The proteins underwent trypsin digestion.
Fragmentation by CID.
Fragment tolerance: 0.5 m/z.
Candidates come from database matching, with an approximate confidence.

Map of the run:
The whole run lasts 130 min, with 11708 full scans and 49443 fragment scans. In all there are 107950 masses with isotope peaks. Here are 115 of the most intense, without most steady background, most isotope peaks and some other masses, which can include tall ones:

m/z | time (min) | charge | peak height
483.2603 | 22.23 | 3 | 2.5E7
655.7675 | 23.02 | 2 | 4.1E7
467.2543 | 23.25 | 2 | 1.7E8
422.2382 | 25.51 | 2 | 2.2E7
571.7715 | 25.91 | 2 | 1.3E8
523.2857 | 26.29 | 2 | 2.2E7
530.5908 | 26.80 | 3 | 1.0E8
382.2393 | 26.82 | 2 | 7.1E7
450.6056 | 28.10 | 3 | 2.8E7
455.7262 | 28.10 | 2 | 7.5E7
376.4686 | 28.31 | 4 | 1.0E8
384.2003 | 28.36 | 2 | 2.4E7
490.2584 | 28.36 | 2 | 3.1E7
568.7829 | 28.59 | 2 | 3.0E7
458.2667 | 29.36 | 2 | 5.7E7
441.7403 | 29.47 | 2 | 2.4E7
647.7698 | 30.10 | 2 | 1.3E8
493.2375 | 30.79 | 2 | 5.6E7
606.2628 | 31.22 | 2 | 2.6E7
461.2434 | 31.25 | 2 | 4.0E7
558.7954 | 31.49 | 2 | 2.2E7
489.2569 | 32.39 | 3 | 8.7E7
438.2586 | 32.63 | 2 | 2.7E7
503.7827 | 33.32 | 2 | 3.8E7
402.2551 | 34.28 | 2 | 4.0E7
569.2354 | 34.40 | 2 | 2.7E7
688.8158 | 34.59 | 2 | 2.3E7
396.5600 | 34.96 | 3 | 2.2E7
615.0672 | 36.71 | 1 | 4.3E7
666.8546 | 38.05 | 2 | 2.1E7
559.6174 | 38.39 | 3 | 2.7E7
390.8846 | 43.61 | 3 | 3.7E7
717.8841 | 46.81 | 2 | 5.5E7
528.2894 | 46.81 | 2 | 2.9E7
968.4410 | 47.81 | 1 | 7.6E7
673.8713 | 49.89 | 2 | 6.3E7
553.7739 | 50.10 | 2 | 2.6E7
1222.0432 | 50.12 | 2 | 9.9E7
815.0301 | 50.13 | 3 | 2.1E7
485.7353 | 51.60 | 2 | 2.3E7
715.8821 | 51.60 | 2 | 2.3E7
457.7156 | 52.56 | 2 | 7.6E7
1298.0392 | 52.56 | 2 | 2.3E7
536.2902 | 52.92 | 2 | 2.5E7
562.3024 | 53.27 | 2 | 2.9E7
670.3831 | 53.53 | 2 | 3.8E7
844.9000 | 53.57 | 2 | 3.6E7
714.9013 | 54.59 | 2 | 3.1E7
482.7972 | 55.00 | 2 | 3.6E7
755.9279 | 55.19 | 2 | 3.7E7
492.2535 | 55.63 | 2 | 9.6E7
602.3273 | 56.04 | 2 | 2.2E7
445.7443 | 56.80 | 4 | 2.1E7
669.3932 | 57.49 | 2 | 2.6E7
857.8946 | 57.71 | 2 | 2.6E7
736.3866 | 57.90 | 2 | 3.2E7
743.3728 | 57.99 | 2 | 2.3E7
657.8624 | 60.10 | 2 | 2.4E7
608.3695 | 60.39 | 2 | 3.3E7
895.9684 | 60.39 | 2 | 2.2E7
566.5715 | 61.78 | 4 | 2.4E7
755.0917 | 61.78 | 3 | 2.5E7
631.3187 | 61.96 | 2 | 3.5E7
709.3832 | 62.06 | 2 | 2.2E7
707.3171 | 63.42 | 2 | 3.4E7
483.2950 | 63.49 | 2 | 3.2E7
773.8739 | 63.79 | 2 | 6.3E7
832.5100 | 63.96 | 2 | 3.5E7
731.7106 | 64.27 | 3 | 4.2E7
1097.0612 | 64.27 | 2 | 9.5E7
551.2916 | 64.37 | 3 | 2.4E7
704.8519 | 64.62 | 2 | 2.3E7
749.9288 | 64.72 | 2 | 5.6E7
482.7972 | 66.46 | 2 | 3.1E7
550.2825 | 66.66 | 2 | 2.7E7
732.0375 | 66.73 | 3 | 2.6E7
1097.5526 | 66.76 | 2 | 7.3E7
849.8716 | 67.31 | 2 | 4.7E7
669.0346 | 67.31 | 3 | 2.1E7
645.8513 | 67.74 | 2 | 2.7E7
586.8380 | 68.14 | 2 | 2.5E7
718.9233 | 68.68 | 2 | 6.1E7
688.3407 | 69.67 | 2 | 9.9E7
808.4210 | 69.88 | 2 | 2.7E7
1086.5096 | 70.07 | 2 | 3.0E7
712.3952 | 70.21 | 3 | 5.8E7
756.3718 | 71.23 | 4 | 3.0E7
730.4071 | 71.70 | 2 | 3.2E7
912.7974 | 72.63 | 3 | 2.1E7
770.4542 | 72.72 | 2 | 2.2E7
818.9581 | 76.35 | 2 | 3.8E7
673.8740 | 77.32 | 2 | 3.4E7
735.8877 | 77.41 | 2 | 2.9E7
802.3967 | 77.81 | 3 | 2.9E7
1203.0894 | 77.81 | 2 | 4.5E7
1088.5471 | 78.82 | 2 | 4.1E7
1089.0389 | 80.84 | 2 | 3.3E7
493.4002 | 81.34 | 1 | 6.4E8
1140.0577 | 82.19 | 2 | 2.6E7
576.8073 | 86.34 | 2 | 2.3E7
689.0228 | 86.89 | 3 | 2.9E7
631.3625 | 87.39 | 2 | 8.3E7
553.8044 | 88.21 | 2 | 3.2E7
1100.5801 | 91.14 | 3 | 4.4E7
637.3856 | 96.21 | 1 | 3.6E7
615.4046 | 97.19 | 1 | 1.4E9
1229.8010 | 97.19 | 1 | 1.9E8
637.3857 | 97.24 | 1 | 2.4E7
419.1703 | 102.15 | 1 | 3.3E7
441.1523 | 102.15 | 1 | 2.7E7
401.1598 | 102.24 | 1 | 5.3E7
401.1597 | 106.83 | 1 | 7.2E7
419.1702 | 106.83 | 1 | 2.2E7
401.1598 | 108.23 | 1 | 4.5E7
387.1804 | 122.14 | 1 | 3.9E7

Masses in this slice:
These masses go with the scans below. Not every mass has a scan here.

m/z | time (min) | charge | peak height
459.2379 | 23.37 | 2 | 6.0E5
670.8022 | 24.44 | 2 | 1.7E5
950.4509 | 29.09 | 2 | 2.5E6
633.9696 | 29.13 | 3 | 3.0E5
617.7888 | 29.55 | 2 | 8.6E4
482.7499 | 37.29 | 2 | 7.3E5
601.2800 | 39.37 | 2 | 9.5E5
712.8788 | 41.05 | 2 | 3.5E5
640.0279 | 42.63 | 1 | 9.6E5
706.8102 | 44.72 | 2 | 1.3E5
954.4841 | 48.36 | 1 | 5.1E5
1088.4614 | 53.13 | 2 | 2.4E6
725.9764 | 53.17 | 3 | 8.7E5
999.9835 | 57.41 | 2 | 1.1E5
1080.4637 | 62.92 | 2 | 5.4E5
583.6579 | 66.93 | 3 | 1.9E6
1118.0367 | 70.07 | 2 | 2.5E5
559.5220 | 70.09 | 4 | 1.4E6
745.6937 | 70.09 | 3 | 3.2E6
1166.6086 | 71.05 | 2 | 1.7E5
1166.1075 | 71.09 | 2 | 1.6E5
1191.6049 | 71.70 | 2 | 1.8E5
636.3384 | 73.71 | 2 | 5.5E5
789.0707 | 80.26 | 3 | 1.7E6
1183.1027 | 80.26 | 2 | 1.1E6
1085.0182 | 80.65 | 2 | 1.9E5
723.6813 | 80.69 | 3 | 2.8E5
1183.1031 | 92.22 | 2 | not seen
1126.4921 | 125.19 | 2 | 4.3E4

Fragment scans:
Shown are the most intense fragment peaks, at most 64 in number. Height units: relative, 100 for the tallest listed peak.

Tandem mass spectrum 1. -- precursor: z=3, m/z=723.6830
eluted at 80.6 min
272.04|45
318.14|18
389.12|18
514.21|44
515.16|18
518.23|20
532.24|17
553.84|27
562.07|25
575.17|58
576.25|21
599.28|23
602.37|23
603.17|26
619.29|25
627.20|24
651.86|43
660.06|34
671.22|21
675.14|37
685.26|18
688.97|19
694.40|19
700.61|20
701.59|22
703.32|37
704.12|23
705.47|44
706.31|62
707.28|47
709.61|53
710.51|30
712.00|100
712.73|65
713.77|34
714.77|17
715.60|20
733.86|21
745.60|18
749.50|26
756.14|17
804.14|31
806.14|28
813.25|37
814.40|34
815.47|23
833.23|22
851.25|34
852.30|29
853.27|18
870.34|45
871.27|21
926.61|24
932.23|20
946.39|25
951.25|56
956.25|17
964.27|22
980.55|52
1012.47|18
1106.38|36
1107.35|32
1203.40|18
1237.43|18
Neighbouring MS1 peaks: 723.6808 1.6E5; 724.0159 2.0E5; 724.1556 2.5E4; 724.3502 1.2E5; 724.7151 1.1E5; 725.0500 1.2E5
Peak annotations: y3 +GNK (318.14), y4 +A (389.12), y6 +GE (575.17), y7 +Q (703.32), y8 +T (804.14), y9 +Q (932.23), y10++ +M (532.24), y12++ +AA (603.17), y13++ +L (660.06), y14++ +V (709.61), b8 (851.25), b9 +L (964.27), b11 +AA (1106.38), b11++ (553.84), b12 +M (1237.43), b12++ (619.29), b14++ +QT (733.86), b18++ (926.61), y7-H2O (685.26), b8-H2O (833.23), y5 or b10++ (518.23), y6 iso1 (576.25)
ID: FGDGFVEVLAAMQTQGEAGNK, probability 0.99

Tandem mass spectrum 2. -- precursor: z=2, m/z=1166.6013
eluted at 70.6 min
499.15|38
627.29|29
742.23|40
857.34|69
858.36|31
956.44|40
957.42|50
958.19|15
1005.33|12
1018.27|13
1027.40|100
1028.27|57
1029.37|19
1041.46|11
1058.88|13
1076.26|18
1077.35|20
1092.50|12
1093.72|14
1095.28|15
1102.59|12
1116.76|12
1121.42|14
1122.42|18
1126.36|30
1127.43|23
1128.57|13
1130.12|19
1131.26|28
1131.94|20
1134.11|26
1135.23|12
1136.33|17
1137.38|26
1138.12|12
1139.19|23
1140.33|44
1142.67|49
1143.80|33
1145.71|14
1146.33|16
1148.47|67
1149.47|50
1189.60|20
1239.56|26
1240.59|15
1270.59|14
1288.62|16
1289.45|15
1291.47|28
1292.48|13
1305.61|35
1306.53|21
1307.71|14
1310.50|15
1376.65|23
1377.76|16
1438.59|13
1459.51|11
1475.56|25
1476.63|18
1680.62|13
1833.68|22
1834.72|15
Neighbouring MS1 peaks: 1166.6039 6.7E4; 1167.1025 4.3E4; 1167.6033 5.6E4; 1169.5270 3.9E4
Peak annotations: y4 (499.15), y6 +GA (627.29), y7 +N[Deamidated] (742.23), y8 +D (857.34), y9 +V (956.44), y10 +A (1027.40), y11 +V (1126.36), y12 +L (1239.56), y13 +A (1310.50), y14 +Q (1438.59), b11 (1305.61), b12 +A (1376.65), b13 +V (1475.56), b17 (1833.68), b8-NH3 (1005.33), b11-NH3 (1288.62), y8 iso1 (858.36), y10 iso1 (1028.27), y11 iso1 (1127.43), y12 iso1 (1240.59), b11-NH3 iso1 (1289.45), b11 iso1 (1306.53), b12 iso1 (1377.76), b13 iso1 (1476.63), b17 iso1 (1834.72)
ID: FDYILNQQALVAVDN[Deamidated]GAPINR, probability 0.98

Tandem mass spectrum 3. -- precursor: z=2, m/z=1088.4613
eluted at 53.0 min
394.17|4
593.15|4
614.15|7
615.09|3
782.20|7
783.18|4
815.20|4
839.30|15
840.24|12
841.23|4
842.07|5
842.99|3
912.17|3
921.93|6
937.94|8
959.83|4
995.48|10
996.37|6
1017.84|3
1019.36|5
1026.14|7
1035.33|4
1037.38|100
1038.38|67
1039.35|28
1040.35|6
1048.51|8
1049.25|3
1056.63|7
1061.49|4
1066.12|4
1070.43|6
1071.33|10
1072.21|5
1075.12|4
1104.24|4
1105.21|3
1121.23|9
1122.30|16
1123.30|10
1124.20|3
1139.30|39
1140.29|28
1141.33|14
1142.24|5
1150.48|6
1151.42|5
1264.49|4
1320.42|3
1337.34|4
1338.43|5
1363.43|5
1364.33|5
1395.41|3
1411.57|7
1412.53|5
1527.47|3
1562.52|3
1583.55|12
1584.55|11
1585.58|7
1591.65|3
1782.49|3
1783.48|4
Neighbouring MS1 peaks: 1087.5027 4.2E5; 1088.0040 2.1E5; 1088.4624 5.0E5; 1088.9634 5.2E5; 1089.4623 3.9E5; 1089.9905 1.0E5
Peak annotations: y3 +SC[Carbamidomethyl]K (394.17), y5 +GY (614.15), y7 +PA (782.20), y8 +G (839.30), y10 +PT (1037.38), y11 +L (1150.48), y12 +N (1264.49), y13 +M[Oxidation] (1411.57), y15 +GD (1583.55), y17++ +C[Carbamidomethyl]V (921.93), y18++ +F (995.48), b5 (593.15), b8 +GDM[Oxidation] (912.17), b9 +N (1026.14), b10 +L (1139.30), b12 +PT (1337.34), b15 +GPA (1562.52), y10-H2O (1019.36), b10-H2O (1121.23), b10-NH3 (1122.30), b12-NH3 (1320.42), a16 (1591.65), y5 iso1 (615.09), y7 iso1 (783.18), y10 iso1 (1038.38), b10-NH3 iso1 (1123.30), b10 iso1 (1140.29), y11 iso1 (1151.42), y13 iso1 (1412.53), y15 iso1 (1584.55)
ID: ADFC[Carbamidomethyl]VGDM[Oxidation]NLPTGPAGYSC[Carbamidomethyl]K, probability 0.99

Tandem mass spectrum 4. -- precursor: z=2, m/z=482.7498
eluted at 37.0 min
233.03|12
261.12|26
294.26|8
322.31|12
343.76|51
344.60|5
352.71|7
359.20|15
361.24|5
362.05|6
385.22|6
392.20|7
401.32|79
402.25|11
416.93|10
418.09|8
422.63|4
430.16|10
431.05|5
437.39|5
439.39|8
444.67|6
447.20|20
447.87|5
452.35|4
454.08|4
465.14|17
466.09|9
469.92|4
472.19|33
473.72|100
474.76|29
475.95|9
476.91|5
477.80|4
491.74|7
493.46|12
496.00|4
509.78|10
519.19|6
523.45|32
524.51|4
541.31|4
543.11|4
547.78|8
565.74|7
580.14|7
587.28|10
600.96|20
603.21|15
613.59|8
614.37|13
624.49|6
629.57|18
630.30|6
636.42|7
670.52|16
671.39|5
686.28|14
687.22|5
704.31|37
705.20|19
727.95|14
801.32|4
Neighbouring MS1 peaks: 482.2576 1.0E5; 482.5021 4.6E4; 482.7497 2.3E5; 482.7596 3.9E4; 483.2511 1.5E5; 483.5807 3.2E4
Peak annotations: y3 +PLR (385.22), y4 +S (472.19), y5 +M (603.21), y6 +T (704.31), y7 +P (801.32), y7++ (401.32), b2 +YP (261.12), b3 +T (362.05), b5 +MS (580.14), y6-H2O (686.28), y6-H2O++ (343.76), a2 (233.03), a4 (465.14), parent-H2O++ (473.72), y6 iso1 (705.20)
ID: YPTMSPLR, probability 0.95

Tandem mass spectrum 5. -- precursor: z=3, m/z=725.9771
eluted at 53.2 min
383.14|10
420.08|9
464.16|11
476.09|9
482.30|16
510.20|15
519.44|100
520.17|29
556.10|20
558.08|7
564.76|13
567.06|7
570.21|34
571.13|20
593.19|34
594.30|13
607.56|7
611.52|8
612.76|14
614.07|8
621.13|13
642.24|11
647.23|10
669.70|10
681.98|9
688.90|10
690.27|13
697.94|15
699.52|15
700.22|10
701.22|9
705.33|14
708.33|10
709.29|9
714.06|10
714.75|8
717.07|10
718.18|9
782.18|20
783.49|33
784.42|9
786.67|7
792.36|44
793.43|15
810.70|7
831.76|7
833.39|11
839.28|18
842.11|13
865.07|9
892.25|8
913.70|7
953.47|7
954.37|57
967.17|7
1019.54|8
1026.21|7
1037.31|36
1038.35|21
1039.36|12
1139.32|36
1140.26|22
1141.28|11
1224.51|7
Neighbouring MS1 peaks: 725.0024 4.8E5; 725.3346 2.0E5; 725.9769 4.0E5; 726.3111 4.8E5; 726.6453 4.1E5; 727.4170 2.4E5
The same neutral mass as scan 3, in a different charge state and at about the same time. Shared peaks include that scan's b5, b9, b10, y5, y8 and y10.
Peak annotations: y5 (614.07), y8 +GPA (839.28), y8++ (420.08), y10 +PT (1037.31), y10++ (519.44), y15++ (792.36), y16++ +V (842.11), b5 (593.19), b9 (1026.21), b10 +L (1139.32), b10++ (570.21), b12++ +PT (669.70), b16++ (810.70), b17++ +Y (892.25), b4-H2O (476.09), b13-H2O++ (688.90), b13++ or y13-NH3++ (697.94), y7 or b15++ (782.18), b5 iso1 (594.30), y10 iso1 (1038.35), b10 iso1 (1140.26)
ID: ADFC[Carbamidomethyl]VGDM[Oxidation]NLPTGPAGYSC[Carbamidomethyl]K, probability 0.90

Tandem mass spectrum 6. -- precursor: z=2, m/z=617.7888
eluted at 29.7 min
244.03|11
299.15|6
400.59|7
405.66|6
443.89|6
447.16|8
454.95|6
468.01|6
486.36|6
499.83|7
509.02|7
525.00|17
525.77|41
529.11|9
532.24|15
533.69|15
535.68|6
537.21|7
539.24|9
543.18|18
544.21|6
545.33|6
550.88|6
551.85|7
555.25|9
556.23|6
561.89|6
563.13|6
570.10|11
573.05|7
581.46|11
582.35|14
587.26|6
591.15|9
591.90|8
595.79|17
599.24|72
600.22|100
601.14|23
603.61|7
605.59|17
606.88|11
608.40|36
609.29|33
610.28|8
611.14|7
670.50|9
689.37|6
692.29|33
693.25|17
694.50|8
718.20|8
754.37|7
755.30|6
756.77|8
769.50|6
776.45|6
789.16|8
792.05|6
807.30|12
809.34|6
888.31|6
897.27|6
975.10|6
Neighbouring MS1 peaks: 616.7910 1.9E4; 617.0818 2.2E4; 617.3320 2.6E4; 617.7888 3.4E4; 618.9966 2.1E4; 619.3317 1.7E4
Peak annotations: y5 (692.29), y6 +D (807.30), y8++ +NE (525.77), y9++ +L (582.35), b3 +ALN (299.15), b5 +ED (543.18), b8 +PEQ (897.27), parent-H2O++ (608.40), b5 iso1 (544.21), y5 iso1 (693.25)
ID: ALNEDPEQYR, probability 0.90

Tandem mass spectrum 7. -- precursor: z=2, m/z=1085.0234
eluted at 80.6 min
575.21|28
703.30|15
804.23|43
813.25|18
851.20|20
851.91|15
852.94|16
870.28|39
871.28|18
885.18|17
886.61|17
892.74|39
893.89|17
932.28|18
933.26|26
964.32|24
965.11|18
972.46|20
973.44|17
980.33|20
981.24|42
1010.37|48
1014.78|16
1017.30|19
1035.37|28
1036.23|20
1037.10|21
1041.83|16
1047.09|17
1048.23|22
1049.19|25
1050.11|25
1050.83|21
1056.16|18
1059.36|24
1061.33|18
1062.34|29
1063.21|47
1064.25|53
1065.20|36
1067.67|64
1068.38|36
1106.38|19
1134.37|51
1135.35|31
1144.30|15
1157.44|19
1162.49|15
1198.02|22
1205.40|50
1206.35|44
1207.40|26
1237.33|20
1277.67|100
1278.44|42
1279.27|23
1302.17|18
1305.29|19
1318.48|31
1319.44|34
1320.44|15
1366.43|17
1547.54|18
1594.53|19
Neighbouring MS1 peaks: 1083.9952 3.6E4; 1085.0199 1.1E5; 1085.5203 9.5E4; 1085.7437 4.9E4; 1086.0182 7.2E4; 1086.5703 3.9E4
Same neutral mass as scan 1, in a different charge state and at about the same time. The peaks in common include that scan's b8, b9, b11, b12, y6, y7, y8 and y9.
Peak annotations: y6 (575.21), y7 +Q (703.30), y8 +T (804.23), y9 +Q (932.28), y10 +M (1063.21), y11 +A (1134.37), y12 +A (1205.40), y13 +L (1318.48), b8 (851.20), b9 +L (964.32), b10 +A (1035.37), b11 +A (1106.38), b12 +M (1237.33), b15 +QTQ (1594.53), b10-H2O (1017.30), b10 iso1 (1036.23), y11 iso1 (1135.35), y12 iso1 (1206.35)
ID: FGDGFVEVLAAMQTQGEAGNK, probability 0.90

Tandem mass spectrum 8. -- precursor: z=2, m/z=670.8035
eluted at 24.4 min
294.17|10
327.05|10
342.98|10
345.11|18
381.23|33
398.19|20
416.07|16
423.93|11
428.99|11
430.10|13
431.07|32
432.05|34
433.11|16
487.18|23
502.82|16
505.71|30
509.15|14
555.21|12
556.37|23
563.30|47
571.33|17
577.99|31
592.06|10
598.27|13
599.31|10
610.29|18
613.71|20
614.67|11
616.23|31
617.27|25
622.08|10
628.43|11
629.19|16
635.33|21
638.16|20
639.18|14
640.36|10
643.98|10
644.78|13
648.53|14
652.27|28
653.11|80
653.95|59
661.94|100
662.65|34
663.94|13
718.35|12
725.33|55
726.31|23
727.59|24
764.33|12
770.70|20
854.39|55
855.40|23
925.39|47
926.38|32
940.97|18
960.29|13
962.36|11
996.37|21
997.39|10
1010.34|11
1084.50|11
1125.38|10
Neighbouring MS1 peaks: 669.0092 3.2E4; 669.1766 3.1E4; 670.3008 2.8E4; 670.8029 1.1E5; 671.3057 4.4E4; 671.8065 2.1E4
Peak annotations: y2 +FK (294.17), y3 +S (381.23), y4 +Q (509.15), y5 +E (638.16), y6 +S (725.33), y7 +E (854.39), y8 +A (925.39), y9 +A (996.37), y11++ +AS (577.99), y12++ +D (635.33), b4 (345.11), b5 +A (416.07), b6 +A (487.18), b7 +E (616.23), b10 +SEQ (960.29), b4-H2O (327.05), b5-H2O (398.19), b7-H2O (598.27), parent-H2O++ (661.94), y6 iso1 (726.31), y7 iso1 (855.40), y8 iso1 (926.38), y9 iso1 (997.39)
ID: ADASAAESEQSFK, probability 0.99

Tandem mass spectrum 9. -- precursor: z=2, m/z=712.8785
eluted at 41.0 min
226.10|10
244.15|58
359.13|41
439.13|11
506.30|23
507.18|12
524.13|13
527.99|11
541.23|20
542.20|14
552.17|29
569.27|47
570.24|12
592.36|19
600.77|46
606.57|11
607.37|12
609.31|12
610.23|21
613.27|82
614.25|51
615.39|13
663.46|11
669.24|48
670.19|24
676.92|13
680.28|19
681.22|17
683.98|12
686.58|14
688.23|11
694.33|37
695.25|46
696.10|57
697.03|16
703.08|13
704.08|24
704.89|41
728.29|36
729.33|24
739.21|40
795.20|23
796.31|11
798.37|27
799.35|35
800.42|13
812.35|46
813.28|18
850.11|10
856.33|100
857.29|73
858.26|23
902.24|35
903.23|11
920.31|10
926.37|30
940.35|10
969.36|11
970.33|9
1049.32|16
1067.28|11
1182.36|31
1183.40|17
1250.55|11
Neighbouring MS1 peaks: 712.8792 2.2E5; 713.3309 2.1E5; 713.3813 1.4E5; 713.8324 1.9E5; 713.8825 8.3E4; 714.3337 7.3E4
Peak annotations: y5 (613.27), y6 +D (728.29), y7 +A (799.35), y8 +G (856.33), y9 +L (969.36), y12++ +LEN (663.46), b5 (569.27), b8 +GAD (812.35), b12 (1250.55), b4-NH3 (439.13), b5-NH3 (552.17), b6-NH3 (609.31), b7-NH3 (680.28), a5 (541.23), parent-H2O++ (704.08), b5 iso1 (570.24), y7 iso1 (800.42), b8 iso1 (813.28)
ID: VLENLGADPNNIR, probability 0.99

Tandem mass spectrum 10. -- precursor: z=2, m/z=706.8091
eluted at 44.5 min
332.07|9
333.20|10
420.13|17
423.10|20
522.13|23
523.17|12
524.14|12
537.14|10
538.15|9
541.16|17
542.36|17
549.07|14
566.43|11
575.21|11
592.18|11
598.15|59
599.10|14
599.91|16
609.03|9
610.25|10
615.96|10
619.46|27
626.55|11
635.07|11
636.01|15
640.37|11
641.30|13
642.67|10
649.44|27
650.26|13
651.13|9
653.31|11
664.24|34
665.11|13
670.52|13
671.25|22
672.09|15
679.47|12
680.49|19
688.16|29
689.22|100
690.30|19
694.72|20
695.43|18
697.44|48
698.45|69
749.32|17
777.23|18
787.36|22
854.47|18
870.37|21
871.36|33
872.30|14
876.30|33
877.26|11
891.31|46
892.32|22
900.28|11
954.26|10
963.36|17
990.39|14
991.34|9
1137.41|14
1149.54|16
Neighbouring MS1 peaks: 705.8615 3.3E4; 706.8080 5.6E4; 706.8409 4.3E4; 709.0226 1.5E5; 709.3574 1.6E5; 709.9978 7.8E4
Peak annotations: y3 +ASR (333.20), y4 +S (420.13), y5 +E (549.07), y6 +D (664.24), y7 +L (777.23), y8 +N (891.31), y9 +V (990.39), y10 +F (1137.41), y11++ +C[Carbamidomethyl] (649.44), b3 +DC[Carbamidomethyl]F (423.10), b4 +V (522.13), b6 +NL (749.32), parent-H2O++ (697.44), y6 iso1 (665.11), y8 iso1 (892.32), y9 iso1 (991.34)
ID: DC[Carbamidomethyl]FVNLDESASR, probability 0.99

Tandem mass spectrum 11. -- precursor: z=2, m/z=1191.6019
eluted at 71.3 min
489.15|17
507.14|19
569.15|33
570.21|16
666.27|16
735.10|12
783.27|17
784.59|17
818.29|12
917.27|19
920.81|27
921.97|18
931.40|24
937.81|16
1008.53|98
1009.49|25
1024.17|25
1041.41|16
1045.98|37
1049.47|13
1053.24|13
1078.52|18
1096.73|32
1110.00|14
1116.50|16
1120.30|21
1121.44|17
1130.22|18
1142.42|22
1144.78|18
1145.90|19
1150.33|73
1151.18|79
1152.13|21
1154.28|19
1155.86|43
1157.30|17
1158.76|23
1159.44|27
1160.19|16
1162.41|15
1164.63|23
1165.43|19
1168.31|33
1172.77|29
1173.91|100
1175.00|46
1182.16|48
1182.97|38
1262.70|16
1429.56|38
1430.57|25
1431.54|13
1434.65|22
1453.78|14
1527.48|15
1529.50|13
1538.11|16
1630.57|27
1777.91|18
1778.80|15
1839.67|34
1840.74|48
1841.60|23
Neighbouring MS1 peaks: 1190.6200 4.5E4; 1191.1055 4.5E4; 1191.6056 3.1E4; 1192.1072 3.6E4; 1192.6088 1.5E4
Peak annotations: none
ID: no confident match

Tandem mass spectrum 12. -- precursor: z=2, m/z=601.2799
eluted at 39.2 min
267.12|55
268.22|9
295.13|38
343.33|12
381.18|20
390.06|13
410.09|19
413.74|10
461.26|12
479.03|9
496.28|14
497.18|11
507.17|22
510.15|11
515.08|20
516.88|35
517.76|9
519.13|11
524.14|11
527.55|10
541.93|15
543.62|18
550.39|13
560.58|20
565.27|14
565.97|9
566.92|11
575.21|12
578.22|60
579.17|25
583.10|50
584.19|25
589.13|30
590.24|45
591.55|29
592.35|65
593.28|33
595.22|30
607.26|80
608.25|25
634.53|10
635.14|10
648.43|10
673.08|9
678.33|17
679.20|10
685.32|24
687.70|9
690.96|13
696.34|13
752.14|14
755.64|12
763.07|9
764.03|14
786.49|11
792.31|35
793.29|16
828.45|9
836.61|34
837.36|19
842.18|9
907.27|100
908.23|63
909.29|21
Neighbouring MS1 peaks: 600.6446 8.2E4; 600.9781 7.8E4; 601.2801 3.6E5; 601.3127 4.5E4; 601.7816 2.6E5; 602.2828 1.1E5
Peak annotations: y3 +YAK (381.18), y4 +E (510.15), y5 +P (607.26), y6 +A (678.33), y7 +N (792.31), y8 +D (907.27), b2 +FF (295.13), b3 +D (410.09), b4 +N (524.14), b5 +A (595.22), b4-NH3 (507.17), b5-NH3 (578.22), a2 (267.12), parent-H2O++ (592.35), b5-NH3 iso1 (579.17), y5 iso1 (608.25), y7 iso1 (793.29), y8 iso1 (908.23)
ID: FFDNAPEYAK, probability 0.99

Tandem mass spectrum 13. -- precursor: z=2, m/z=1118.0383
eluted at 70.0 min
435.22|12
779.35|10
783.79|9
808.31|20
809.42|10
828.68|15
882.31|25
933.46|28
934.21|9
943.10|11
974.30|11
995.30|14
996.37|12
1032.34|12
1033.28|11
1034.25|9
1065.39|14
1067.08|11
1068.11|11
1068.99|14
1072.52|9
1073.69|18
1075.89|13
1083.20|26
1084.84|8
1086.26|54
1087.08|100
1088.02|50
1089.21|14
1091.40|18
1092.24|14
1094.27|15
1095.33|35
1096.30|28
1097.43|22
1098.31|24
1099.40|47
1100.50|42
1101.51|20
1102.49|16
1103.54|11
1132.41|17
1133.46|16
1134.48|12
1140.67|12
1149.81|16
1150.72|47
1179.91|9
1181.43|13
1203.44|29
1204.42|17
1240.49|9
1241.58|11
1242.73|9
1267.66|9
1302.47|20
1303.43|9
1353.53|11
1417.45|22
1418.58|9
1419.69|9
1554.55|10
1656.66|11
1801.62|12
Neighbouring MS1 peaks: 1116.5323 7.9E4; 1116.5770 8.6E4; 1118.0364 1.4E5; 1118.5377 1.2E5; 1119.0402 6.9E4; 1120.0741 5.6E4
Peak annotations: y3 +FLR (435.22), y7 (882.31), y8 +L (995.30), y9 +H (1132.41), y10 +A (1203.44), y11 +V (1302.47), y12 +D (1417.45), y13 +H (1554.55), b9 (1032.34), b11 +AH (1240.49), b12 +L (1353.53), b17++ (974.30), y16-H2O++ or b8 (933.46), y10 iso1 (1204.42), y11 iso1 (1303.43), y12 iso1 (1418.58)
ID: GFFEVTHDVAHLTC[Carbamidomethyl]ADFLR, probability 0.99

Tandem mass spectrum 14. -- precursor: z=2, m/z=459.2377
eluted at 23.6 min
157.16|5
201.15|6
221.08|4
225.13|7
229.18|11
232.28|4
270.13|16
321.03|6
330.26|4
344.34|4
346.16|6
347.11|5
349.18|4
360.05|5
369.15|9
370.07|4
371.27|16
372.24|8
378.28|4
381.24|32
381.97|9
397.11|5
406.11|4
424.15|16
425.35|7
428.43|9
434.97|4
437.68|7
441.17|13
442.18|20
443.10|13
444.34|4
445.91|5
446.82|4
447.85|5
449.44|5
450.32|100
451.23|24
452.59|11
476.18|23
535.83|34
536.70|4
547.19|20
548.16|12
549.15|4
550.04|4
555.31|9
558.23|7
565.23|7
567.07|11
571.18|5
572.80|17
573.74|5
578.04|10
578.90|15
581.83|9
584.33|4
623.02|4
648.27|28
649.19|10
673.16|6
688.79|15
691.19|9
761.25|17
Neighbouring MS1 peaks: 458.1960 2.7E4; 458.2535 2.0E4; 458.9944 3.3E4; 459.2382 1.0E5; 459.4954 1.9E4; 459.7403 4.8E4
Peak annotations: y3 +DGR (347.11), y4 +E (476.18), y5 +A (547.19), y6 +T (648.27), y7 +L (761.25), y7++ (381.24), b3 +GVL (270.13), b4 +T (371.27), b5 +A (442.18), b6 +E (571.18), b5-H2O (424.15), parent-H2O++ (450.32), y6 iso1 (649.19)
ID: GVLTAEDGR, probability 0.99

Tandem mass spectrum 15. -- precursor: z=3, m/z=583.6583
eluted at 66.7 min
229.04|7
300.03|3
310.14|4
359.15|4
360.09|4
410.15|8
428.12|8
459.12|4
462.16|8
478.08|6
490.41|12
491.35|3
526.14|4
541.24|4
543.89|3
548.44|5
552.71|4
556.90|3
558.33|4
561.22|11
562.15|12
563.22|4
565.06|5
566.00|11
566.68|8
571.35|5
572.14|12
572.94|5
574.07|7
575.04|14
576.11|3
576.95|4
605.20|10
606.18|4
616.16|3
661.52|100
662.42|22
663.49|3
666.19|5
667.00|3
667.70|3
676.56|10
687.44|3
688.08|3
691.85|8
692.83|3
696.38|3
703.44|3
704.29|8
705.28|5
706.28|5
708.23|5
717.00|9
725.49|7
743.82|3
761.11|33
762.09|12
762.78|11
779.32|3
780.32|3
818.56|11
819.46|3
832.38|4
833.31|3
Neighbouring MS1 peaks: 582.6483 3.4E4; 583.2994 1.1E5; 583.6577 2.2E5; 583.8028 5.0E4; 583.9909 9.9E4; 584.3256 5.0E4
Peak annotations: none
ID: unidentified

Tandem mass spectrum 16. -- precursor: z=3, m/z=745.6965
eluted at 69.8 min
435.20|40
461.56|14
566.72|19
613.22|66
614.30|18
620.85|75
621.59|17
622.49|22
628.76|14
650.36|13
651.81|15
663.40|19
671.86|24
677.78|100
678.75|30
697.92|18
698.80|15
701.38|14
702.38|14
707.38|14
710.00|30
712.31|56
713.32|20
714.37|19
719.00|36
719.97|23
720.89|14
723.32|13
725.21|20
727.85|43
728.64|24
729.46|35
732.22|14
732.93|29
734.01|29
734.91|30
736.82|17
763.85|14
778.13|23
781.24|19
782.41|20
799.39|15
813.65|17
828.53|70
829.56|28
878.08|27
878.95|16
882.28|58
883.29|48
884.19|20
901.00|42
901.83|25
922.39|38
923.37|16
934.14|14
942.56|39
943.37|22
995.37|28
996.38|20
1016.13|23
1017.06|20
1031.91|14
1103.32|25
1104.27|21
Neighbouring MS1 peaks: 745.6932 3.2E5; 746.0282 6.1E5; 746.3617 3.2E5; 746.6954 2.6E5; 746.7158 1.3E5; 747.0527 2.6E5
Same neutral mass as scan 13, at another charge and at about the same time. The peaks in common include that scan's y3, y7 and y8.
Peak annotations: y3 +FLR (435.20), y6 +C[Carbamidomethyl]AD (781.24), y7 +T (882.28), y8 +L (995.37), y9++ +H (566.72), y11++ +VA (651.81), y14++ +THD (828.53), y15++ +V (878.08), y16++ +E (942.56), y17++ +F (1016.13), b10 (1103.32), b11++ +H (620.85), b13++ +LT (727.85), b16++ +C[Carbamidomethyl]AD (901.00), b12++ or y17+++ (677.78), y8 iso1 (996.38), b10 iso1 (1104.27)
ID: GFFEVTHDVAHLTC[Carbamidomethyl]ADFLR, probability 0.99

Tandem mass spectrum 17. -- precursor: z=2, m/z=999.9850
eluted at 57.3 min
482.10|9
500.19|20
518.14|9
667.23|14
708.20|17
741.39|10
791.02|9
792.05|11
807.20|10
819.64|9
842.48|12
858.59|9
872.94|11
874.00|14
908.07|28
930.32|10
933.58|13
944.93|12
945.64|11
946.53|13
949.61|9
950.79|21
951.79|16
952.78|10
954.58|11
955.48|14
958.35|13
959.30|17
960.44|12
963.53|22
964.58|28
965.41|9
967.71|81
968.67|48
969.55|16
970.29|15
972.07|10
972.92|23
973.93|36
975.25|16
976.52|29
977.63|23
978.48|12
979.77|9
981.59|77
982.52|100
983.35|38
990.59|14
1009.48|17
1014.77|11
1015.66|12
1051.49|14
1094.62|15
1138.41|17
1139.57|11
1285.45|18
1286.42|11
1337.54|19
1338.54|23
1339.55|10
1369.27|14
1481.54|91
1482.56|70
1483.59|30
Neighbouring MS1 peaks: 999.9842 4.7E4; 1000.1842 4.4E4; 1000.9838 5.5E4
Peak annotations: y6 (708.20), y7 +V (807.20), y10 +TET (1138.41), y11 +F (1285.45), y13 +PV (1481.54), y13++ (741.39), y15++ +TT (842.48), b5 (518.14), b5-H2O (500.19), y10 iso1 (1139.57), y11 iso1 (1286.42), y13 iso1 (1482.56)
ID: IAMTTPVFTETVDTEESK, probability 0.90

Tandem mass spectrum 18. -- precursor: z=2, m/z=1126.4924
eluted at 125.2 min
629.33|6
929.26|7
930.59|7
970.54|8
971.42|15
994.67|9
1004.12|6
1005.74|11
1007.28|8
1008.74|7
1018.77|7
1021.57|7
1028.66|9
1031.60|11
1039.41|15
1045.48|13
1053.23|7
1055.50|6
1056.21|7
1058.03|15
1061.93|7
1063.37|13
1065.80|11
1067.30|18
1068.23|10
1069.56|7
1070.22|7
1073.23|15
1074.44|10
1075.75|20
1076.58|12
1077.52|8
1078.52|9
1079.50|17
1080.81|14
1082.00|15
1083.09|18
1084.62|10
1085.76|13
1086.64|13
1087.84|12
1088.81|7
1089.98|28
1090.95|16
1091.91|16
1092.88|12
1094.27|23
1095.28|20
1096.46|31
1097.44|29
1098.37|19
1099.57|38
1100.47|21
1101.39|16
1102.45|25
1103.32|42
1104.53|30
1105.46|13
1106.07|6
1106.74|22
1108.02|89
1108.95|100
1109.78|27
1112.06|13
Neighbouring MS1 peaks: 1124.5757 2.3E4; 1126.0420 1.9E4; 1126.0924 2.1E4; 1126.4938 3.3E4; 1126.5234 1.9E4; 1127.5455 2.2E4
Peak annotations: none
ID: no reliable match

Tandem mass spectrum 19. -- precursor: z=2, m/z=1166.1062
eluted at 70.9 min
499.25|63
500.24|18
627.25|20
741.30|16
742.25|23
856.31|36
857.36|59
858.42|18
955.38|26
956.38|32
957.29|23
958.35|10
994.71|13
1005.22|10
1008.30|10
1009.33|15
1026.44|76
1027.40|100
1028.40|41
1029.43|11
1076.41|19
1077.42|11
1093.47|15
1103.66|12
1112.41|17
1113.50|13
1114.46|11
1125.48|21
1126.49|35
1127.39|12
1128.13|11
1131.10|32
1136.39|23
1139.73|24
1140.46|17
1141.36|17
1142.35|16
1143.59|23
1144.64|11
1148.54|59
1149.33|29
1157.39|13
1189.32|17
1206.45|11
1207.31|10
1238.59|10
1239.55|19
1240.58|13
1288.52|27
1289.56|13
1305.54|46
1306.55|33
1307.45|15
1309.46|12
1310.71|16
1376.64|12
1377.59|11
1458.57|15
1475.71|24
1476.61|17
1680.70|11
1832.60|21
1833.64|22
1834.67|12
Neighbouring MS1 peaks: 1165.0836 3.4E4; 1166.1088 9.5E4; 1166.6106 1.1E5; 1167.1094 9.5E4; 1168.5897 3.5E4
Relative to scan 2, the neutral mass is about 0.99 Da lighter. Recurring here: scan 2's b11, b12, b13, y4 and y6.
Peak annotations: y4 (499.25), y6 +GA (627.25), y7 +N (741.30), y8 +D (856.31), y9 +V (955.38), y10 +A (1026.44), y11 +V (1125.48), y12 +L (1238.59), b9 (1093.47), b10 +L (1206.45), b11 +V (1305.54), b12 +A (1376.64), b13 +V (1475.71), b9-NH3 (1076.41), b11-NH3 (1288.52), b13-NH3 (1458.57), y4 iso1 (500.24), b9-NH3 iso1 (1077.42), b10 iso1 (1207.31), b11-NH3 iso1 (1289.56), b11 iso1 (1306.55), b12 iso1 (1377.59), b13 iso1 (1476.61)
ID: FDYILNQQALVAVDNGAPINR, probability 0.90

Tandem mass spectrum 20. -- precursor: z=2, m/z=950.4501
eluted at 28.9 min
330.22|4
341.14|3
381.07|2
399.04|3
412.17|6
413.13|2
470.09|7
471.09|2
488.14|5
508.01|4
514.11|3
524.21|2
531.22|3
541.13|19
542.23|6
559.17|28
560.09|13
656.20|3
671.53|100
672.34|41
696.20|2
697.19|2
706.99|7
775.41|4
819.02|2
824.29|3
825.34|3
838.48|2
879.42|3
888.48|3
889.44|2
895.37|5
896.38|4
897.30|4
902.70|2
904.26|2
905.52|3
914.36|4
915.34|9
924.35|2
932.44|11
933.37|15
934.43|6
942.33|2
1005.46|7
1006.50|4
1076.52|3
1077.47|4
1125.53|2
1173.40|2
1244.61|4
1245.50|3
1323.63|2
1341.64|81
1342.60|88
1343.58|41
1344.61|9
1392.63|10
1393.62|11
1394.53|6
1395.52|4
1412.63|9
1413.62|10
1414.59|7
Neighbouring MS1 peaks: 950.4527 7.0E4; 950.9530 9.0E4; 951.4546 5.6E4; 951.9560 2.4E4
Peak annotations: y9 (775.41), y11 +TE (1005.46), y12 +A (1076.52), y14 +PA (1244.61), y15 +P (1341.64), y15++ (671.53), y16 +A (1412.63), y16++ (706.99), y20++ (915.34), b3 +AEE (330.22), b5 +SA (488.14), b6 +A (559.17), b7 +P (656.20), b9 +PA (824.29), b10 +A (895.37), b12 +TE (1125.53), y15-H2O (1323.63), b4-H2O (399.04), b5-H2O (470.09), b6-H2O (541.13), a6 (531.22), b6-H2O iso1 (542.23), b6 iso1 (560.09), y11 iso1 (1006.50), y14 iso1 (1245.50), y16 iso1 (1413.62)
ID: AEESAAPPAATEGEASAAAAK, probability 0.90

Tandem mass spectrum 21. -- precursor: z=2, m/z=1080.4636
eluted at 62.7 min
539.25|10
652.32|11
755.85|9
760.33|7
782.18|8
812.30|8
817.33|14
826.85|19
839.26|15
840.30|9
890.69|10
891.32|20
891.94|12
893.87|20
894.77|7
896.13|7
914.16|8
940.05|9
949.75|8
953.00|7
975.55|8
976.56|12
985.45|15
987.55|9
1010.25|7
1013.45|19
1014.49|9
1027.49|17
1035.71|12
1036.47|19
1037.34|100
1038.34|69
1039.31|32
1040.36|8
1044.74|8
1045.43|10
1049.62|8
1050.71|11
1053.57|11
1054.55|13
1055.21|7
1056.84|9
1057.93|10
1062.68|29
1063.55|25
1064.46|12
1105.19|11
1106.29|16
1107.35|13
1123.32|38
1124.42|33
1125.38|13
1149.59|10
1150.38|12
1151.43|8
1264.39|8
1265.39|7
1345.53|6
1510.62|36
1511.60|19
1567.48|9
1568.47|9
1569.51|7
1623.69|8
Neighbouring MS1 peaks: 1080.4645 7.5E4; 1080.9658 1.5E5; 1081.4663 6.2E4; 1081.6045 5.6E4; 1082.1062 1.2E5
Against scan 3, the neutral mass is about 16.00 Da lighter. Shared peaks include scan 3's y7, y8, y10, y11 and y12. Shifted by that mass, divided by the ion's charge: scan 3's b8 to 896.13, b9 to 1010.25, b10 to 1123.32, y15 to 1567.48, y18++ to 987.55.
Peak annotations: y7 (782.18), y8 +G (839.26), y10 +PT (1037.34), y11 +L (1150.38), y12 +N (1264.39), y14 +DM (1510.62), y14++ (755.85), y15 +G (1567.48), y18++ +FC[Carbamidomethyl]V (987.55), b8 (896.13), b9 +N (1010.25), b10 +L (1123.32), b10-NH3 (1106.29), y8 iso1 (840.30), y10 iso1 (1038.34), b10-NH3 iso1 (1107.35), b10 iso1 (1124.42), y11 iso1 (1151.43), y12 iso1 (1265.39), y14 iso1 (1511.60), y15 iso1 (1568.47)
ID: ADFC[Carbamidomethyl]VGDMNLPTGPAGYSC[Carbamidomethyl]K, probability 0.99

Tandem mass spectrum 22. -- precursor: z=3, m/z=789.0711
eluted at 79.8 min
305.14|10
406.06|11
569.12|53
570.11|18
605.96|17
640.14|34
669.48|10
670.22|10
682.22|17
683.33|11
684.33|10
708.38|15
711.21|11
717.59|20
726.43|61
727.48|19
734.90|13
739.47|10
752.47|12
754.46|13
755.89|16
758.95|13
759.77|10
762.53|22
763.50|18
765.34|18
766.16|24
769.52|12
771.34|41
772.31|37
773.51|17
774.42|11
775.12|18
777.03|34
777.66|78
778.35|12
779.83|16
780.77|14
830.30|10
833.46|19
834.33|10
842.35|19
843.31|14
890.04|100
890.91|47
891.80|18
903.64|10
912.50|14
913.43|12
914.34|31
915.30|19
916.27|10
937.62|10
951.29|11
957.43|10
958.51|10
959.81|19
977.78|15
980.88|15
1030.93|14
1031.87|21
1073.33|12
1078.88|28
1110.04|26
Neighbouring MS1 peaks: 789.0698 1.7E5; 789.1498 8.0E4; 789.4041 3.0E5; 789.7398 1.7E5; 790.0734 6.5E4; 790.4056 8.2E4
Peak annotations: y3 +GTK (305.14), y4 +T (406.06), y5 +Y (569.12), y6 +I (682.22), y8 +MT (914.34), y16++ (912.50), b7 (752.47), b11++ (605.96), b13++ +QI (726.43), b15++ +MT (842.35), b18++ +IYT (1030.93), b16-H2O++ (890.04), b20++ or y20-H2O++ (1110.04), y5 iso1 (570.11), y8 iso1 (915.30)
ID: QPQSTPLTVEEQIMTIYTGTK, probability 0.90

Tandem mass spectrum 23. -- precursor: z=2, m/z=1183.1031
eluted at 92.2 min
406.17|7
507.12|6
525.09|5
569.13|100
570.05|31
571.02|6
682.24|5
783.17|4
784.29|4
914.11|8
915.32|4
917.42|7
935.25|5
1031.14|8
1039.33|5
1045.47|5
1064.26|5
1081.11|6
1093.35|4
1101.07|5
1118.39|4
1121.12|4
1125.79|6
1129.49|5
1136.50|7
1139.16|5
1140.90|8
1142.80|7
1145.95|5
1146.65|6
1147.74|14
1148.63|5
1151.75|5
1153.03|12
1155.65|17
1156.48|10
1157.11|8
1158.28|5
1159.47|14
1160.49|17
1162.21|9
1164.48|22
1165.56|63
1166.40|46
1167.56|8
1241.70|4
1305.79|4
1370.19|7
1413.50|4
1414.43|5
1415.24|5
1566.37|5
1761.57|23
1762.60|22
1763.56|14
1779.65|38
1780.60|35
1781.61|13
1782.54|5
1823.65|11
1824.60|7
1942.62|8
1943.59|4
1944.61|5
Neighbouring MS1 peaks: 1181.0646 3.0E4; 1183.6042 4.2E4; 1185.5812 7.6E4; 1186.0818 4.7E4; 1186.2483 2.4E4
Same neutral mass as scan 22, in a different charge state, but 12 min later. Recurring here: scan 22's y4, y5, y6 and y8.
Peak annotations: y4 (406.17), y5 +Y (569.13), y6 +I (682.24), y7 +T (783.17), y8 +M (914.11), y10 +QI (1155.65), y12 +EE (1413.50), y16 (1823.65), b5-NH3 (525.09), b9-NH3 (935.25), b10-NH3 (1064.26), b16-NH3 (1779.65), b17-NH3 (1942.62), y5 iso1 (570.05), y10 iso1 (1156.48), b16-NH3 iso1 (1780.60), y16 iso1 (1824.60), b17-NH3 iso1 (1943.59)
ID: QPQSTPLTVEEQIMTIYTGTK, probability 0.90

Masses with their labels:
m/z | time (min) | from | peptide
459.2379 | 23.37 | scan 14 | GVLTAEDGR
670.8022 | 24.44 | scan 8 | ADASAAESEQSFK
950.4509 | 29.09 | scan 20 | AEESAAPPAATEGEASAAAAK
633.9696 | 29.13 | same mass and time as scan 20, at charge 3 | AEESAAPPAATEGEASAAAAK
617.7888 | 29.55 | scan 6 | ALNEDPEQYR
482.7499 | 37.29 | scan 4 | YPTMSPLR
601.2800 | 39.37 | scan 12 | FFDNAPEYAK
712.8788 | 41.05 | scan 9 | VLENLGADPNNIR
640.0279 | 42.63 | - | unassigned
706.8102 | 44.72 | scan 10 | DC[Carbamidomethyl]FVNLDESASR
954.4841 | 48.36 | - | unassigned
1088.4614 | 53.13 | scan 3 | ADFC[Carbamidomethyl]VGDM[Oxidation]NLPTGPAGYSC[Carbamidomethyl]K
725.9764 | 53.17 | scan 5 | ADFC[Carbamidomethyl]VGDM[Oxidation]NLPTGPAGYSC[Carbamidomethyl]K
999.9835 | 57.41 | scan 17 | IAMTTPVFTETVDTEESK
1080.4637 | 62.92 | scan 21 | ADFC[Carbamidomethyl]VGDMNLPTGPAGYSC[Carbamidomethyl]K
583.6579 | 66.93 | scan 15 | unassigned
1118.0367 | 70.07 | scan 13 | GFFEVTHDVAHLTC[Carbamidomethyl]ADFLR
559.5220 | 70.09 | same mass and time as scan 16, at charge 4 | GFFEVTHDVAHLTC[Carbamidomethyl]ADFLR
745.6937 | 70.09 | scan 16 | GFFEVTHDVAHLTC[Carbamidomethyl]ADFLR
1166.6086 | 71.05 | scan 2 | FDYILNQQALVAVDN[Deamidated]GAPINR
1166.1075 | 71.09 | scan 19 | FDYILNQQALVAVDNGAPINR
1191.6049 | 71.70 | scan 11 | unassigned
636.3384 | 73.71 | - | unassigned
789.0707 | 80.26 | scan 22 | QPQSTPLTVEEQIMTIYTGTK
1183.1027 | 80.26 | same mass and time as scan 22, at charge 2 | QPQSTPLTVEEQIMTIYTGTK
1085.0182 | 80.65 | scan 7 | FGDGFVEVLAAMQTQGEAGNK
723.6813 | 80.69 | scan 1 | FGDGFVEVLAAMQTQGEAGNK
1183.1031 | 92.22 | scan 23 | QPQSTPLTVEEQIMTIYTGTK
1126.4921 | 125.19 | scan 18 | unassigned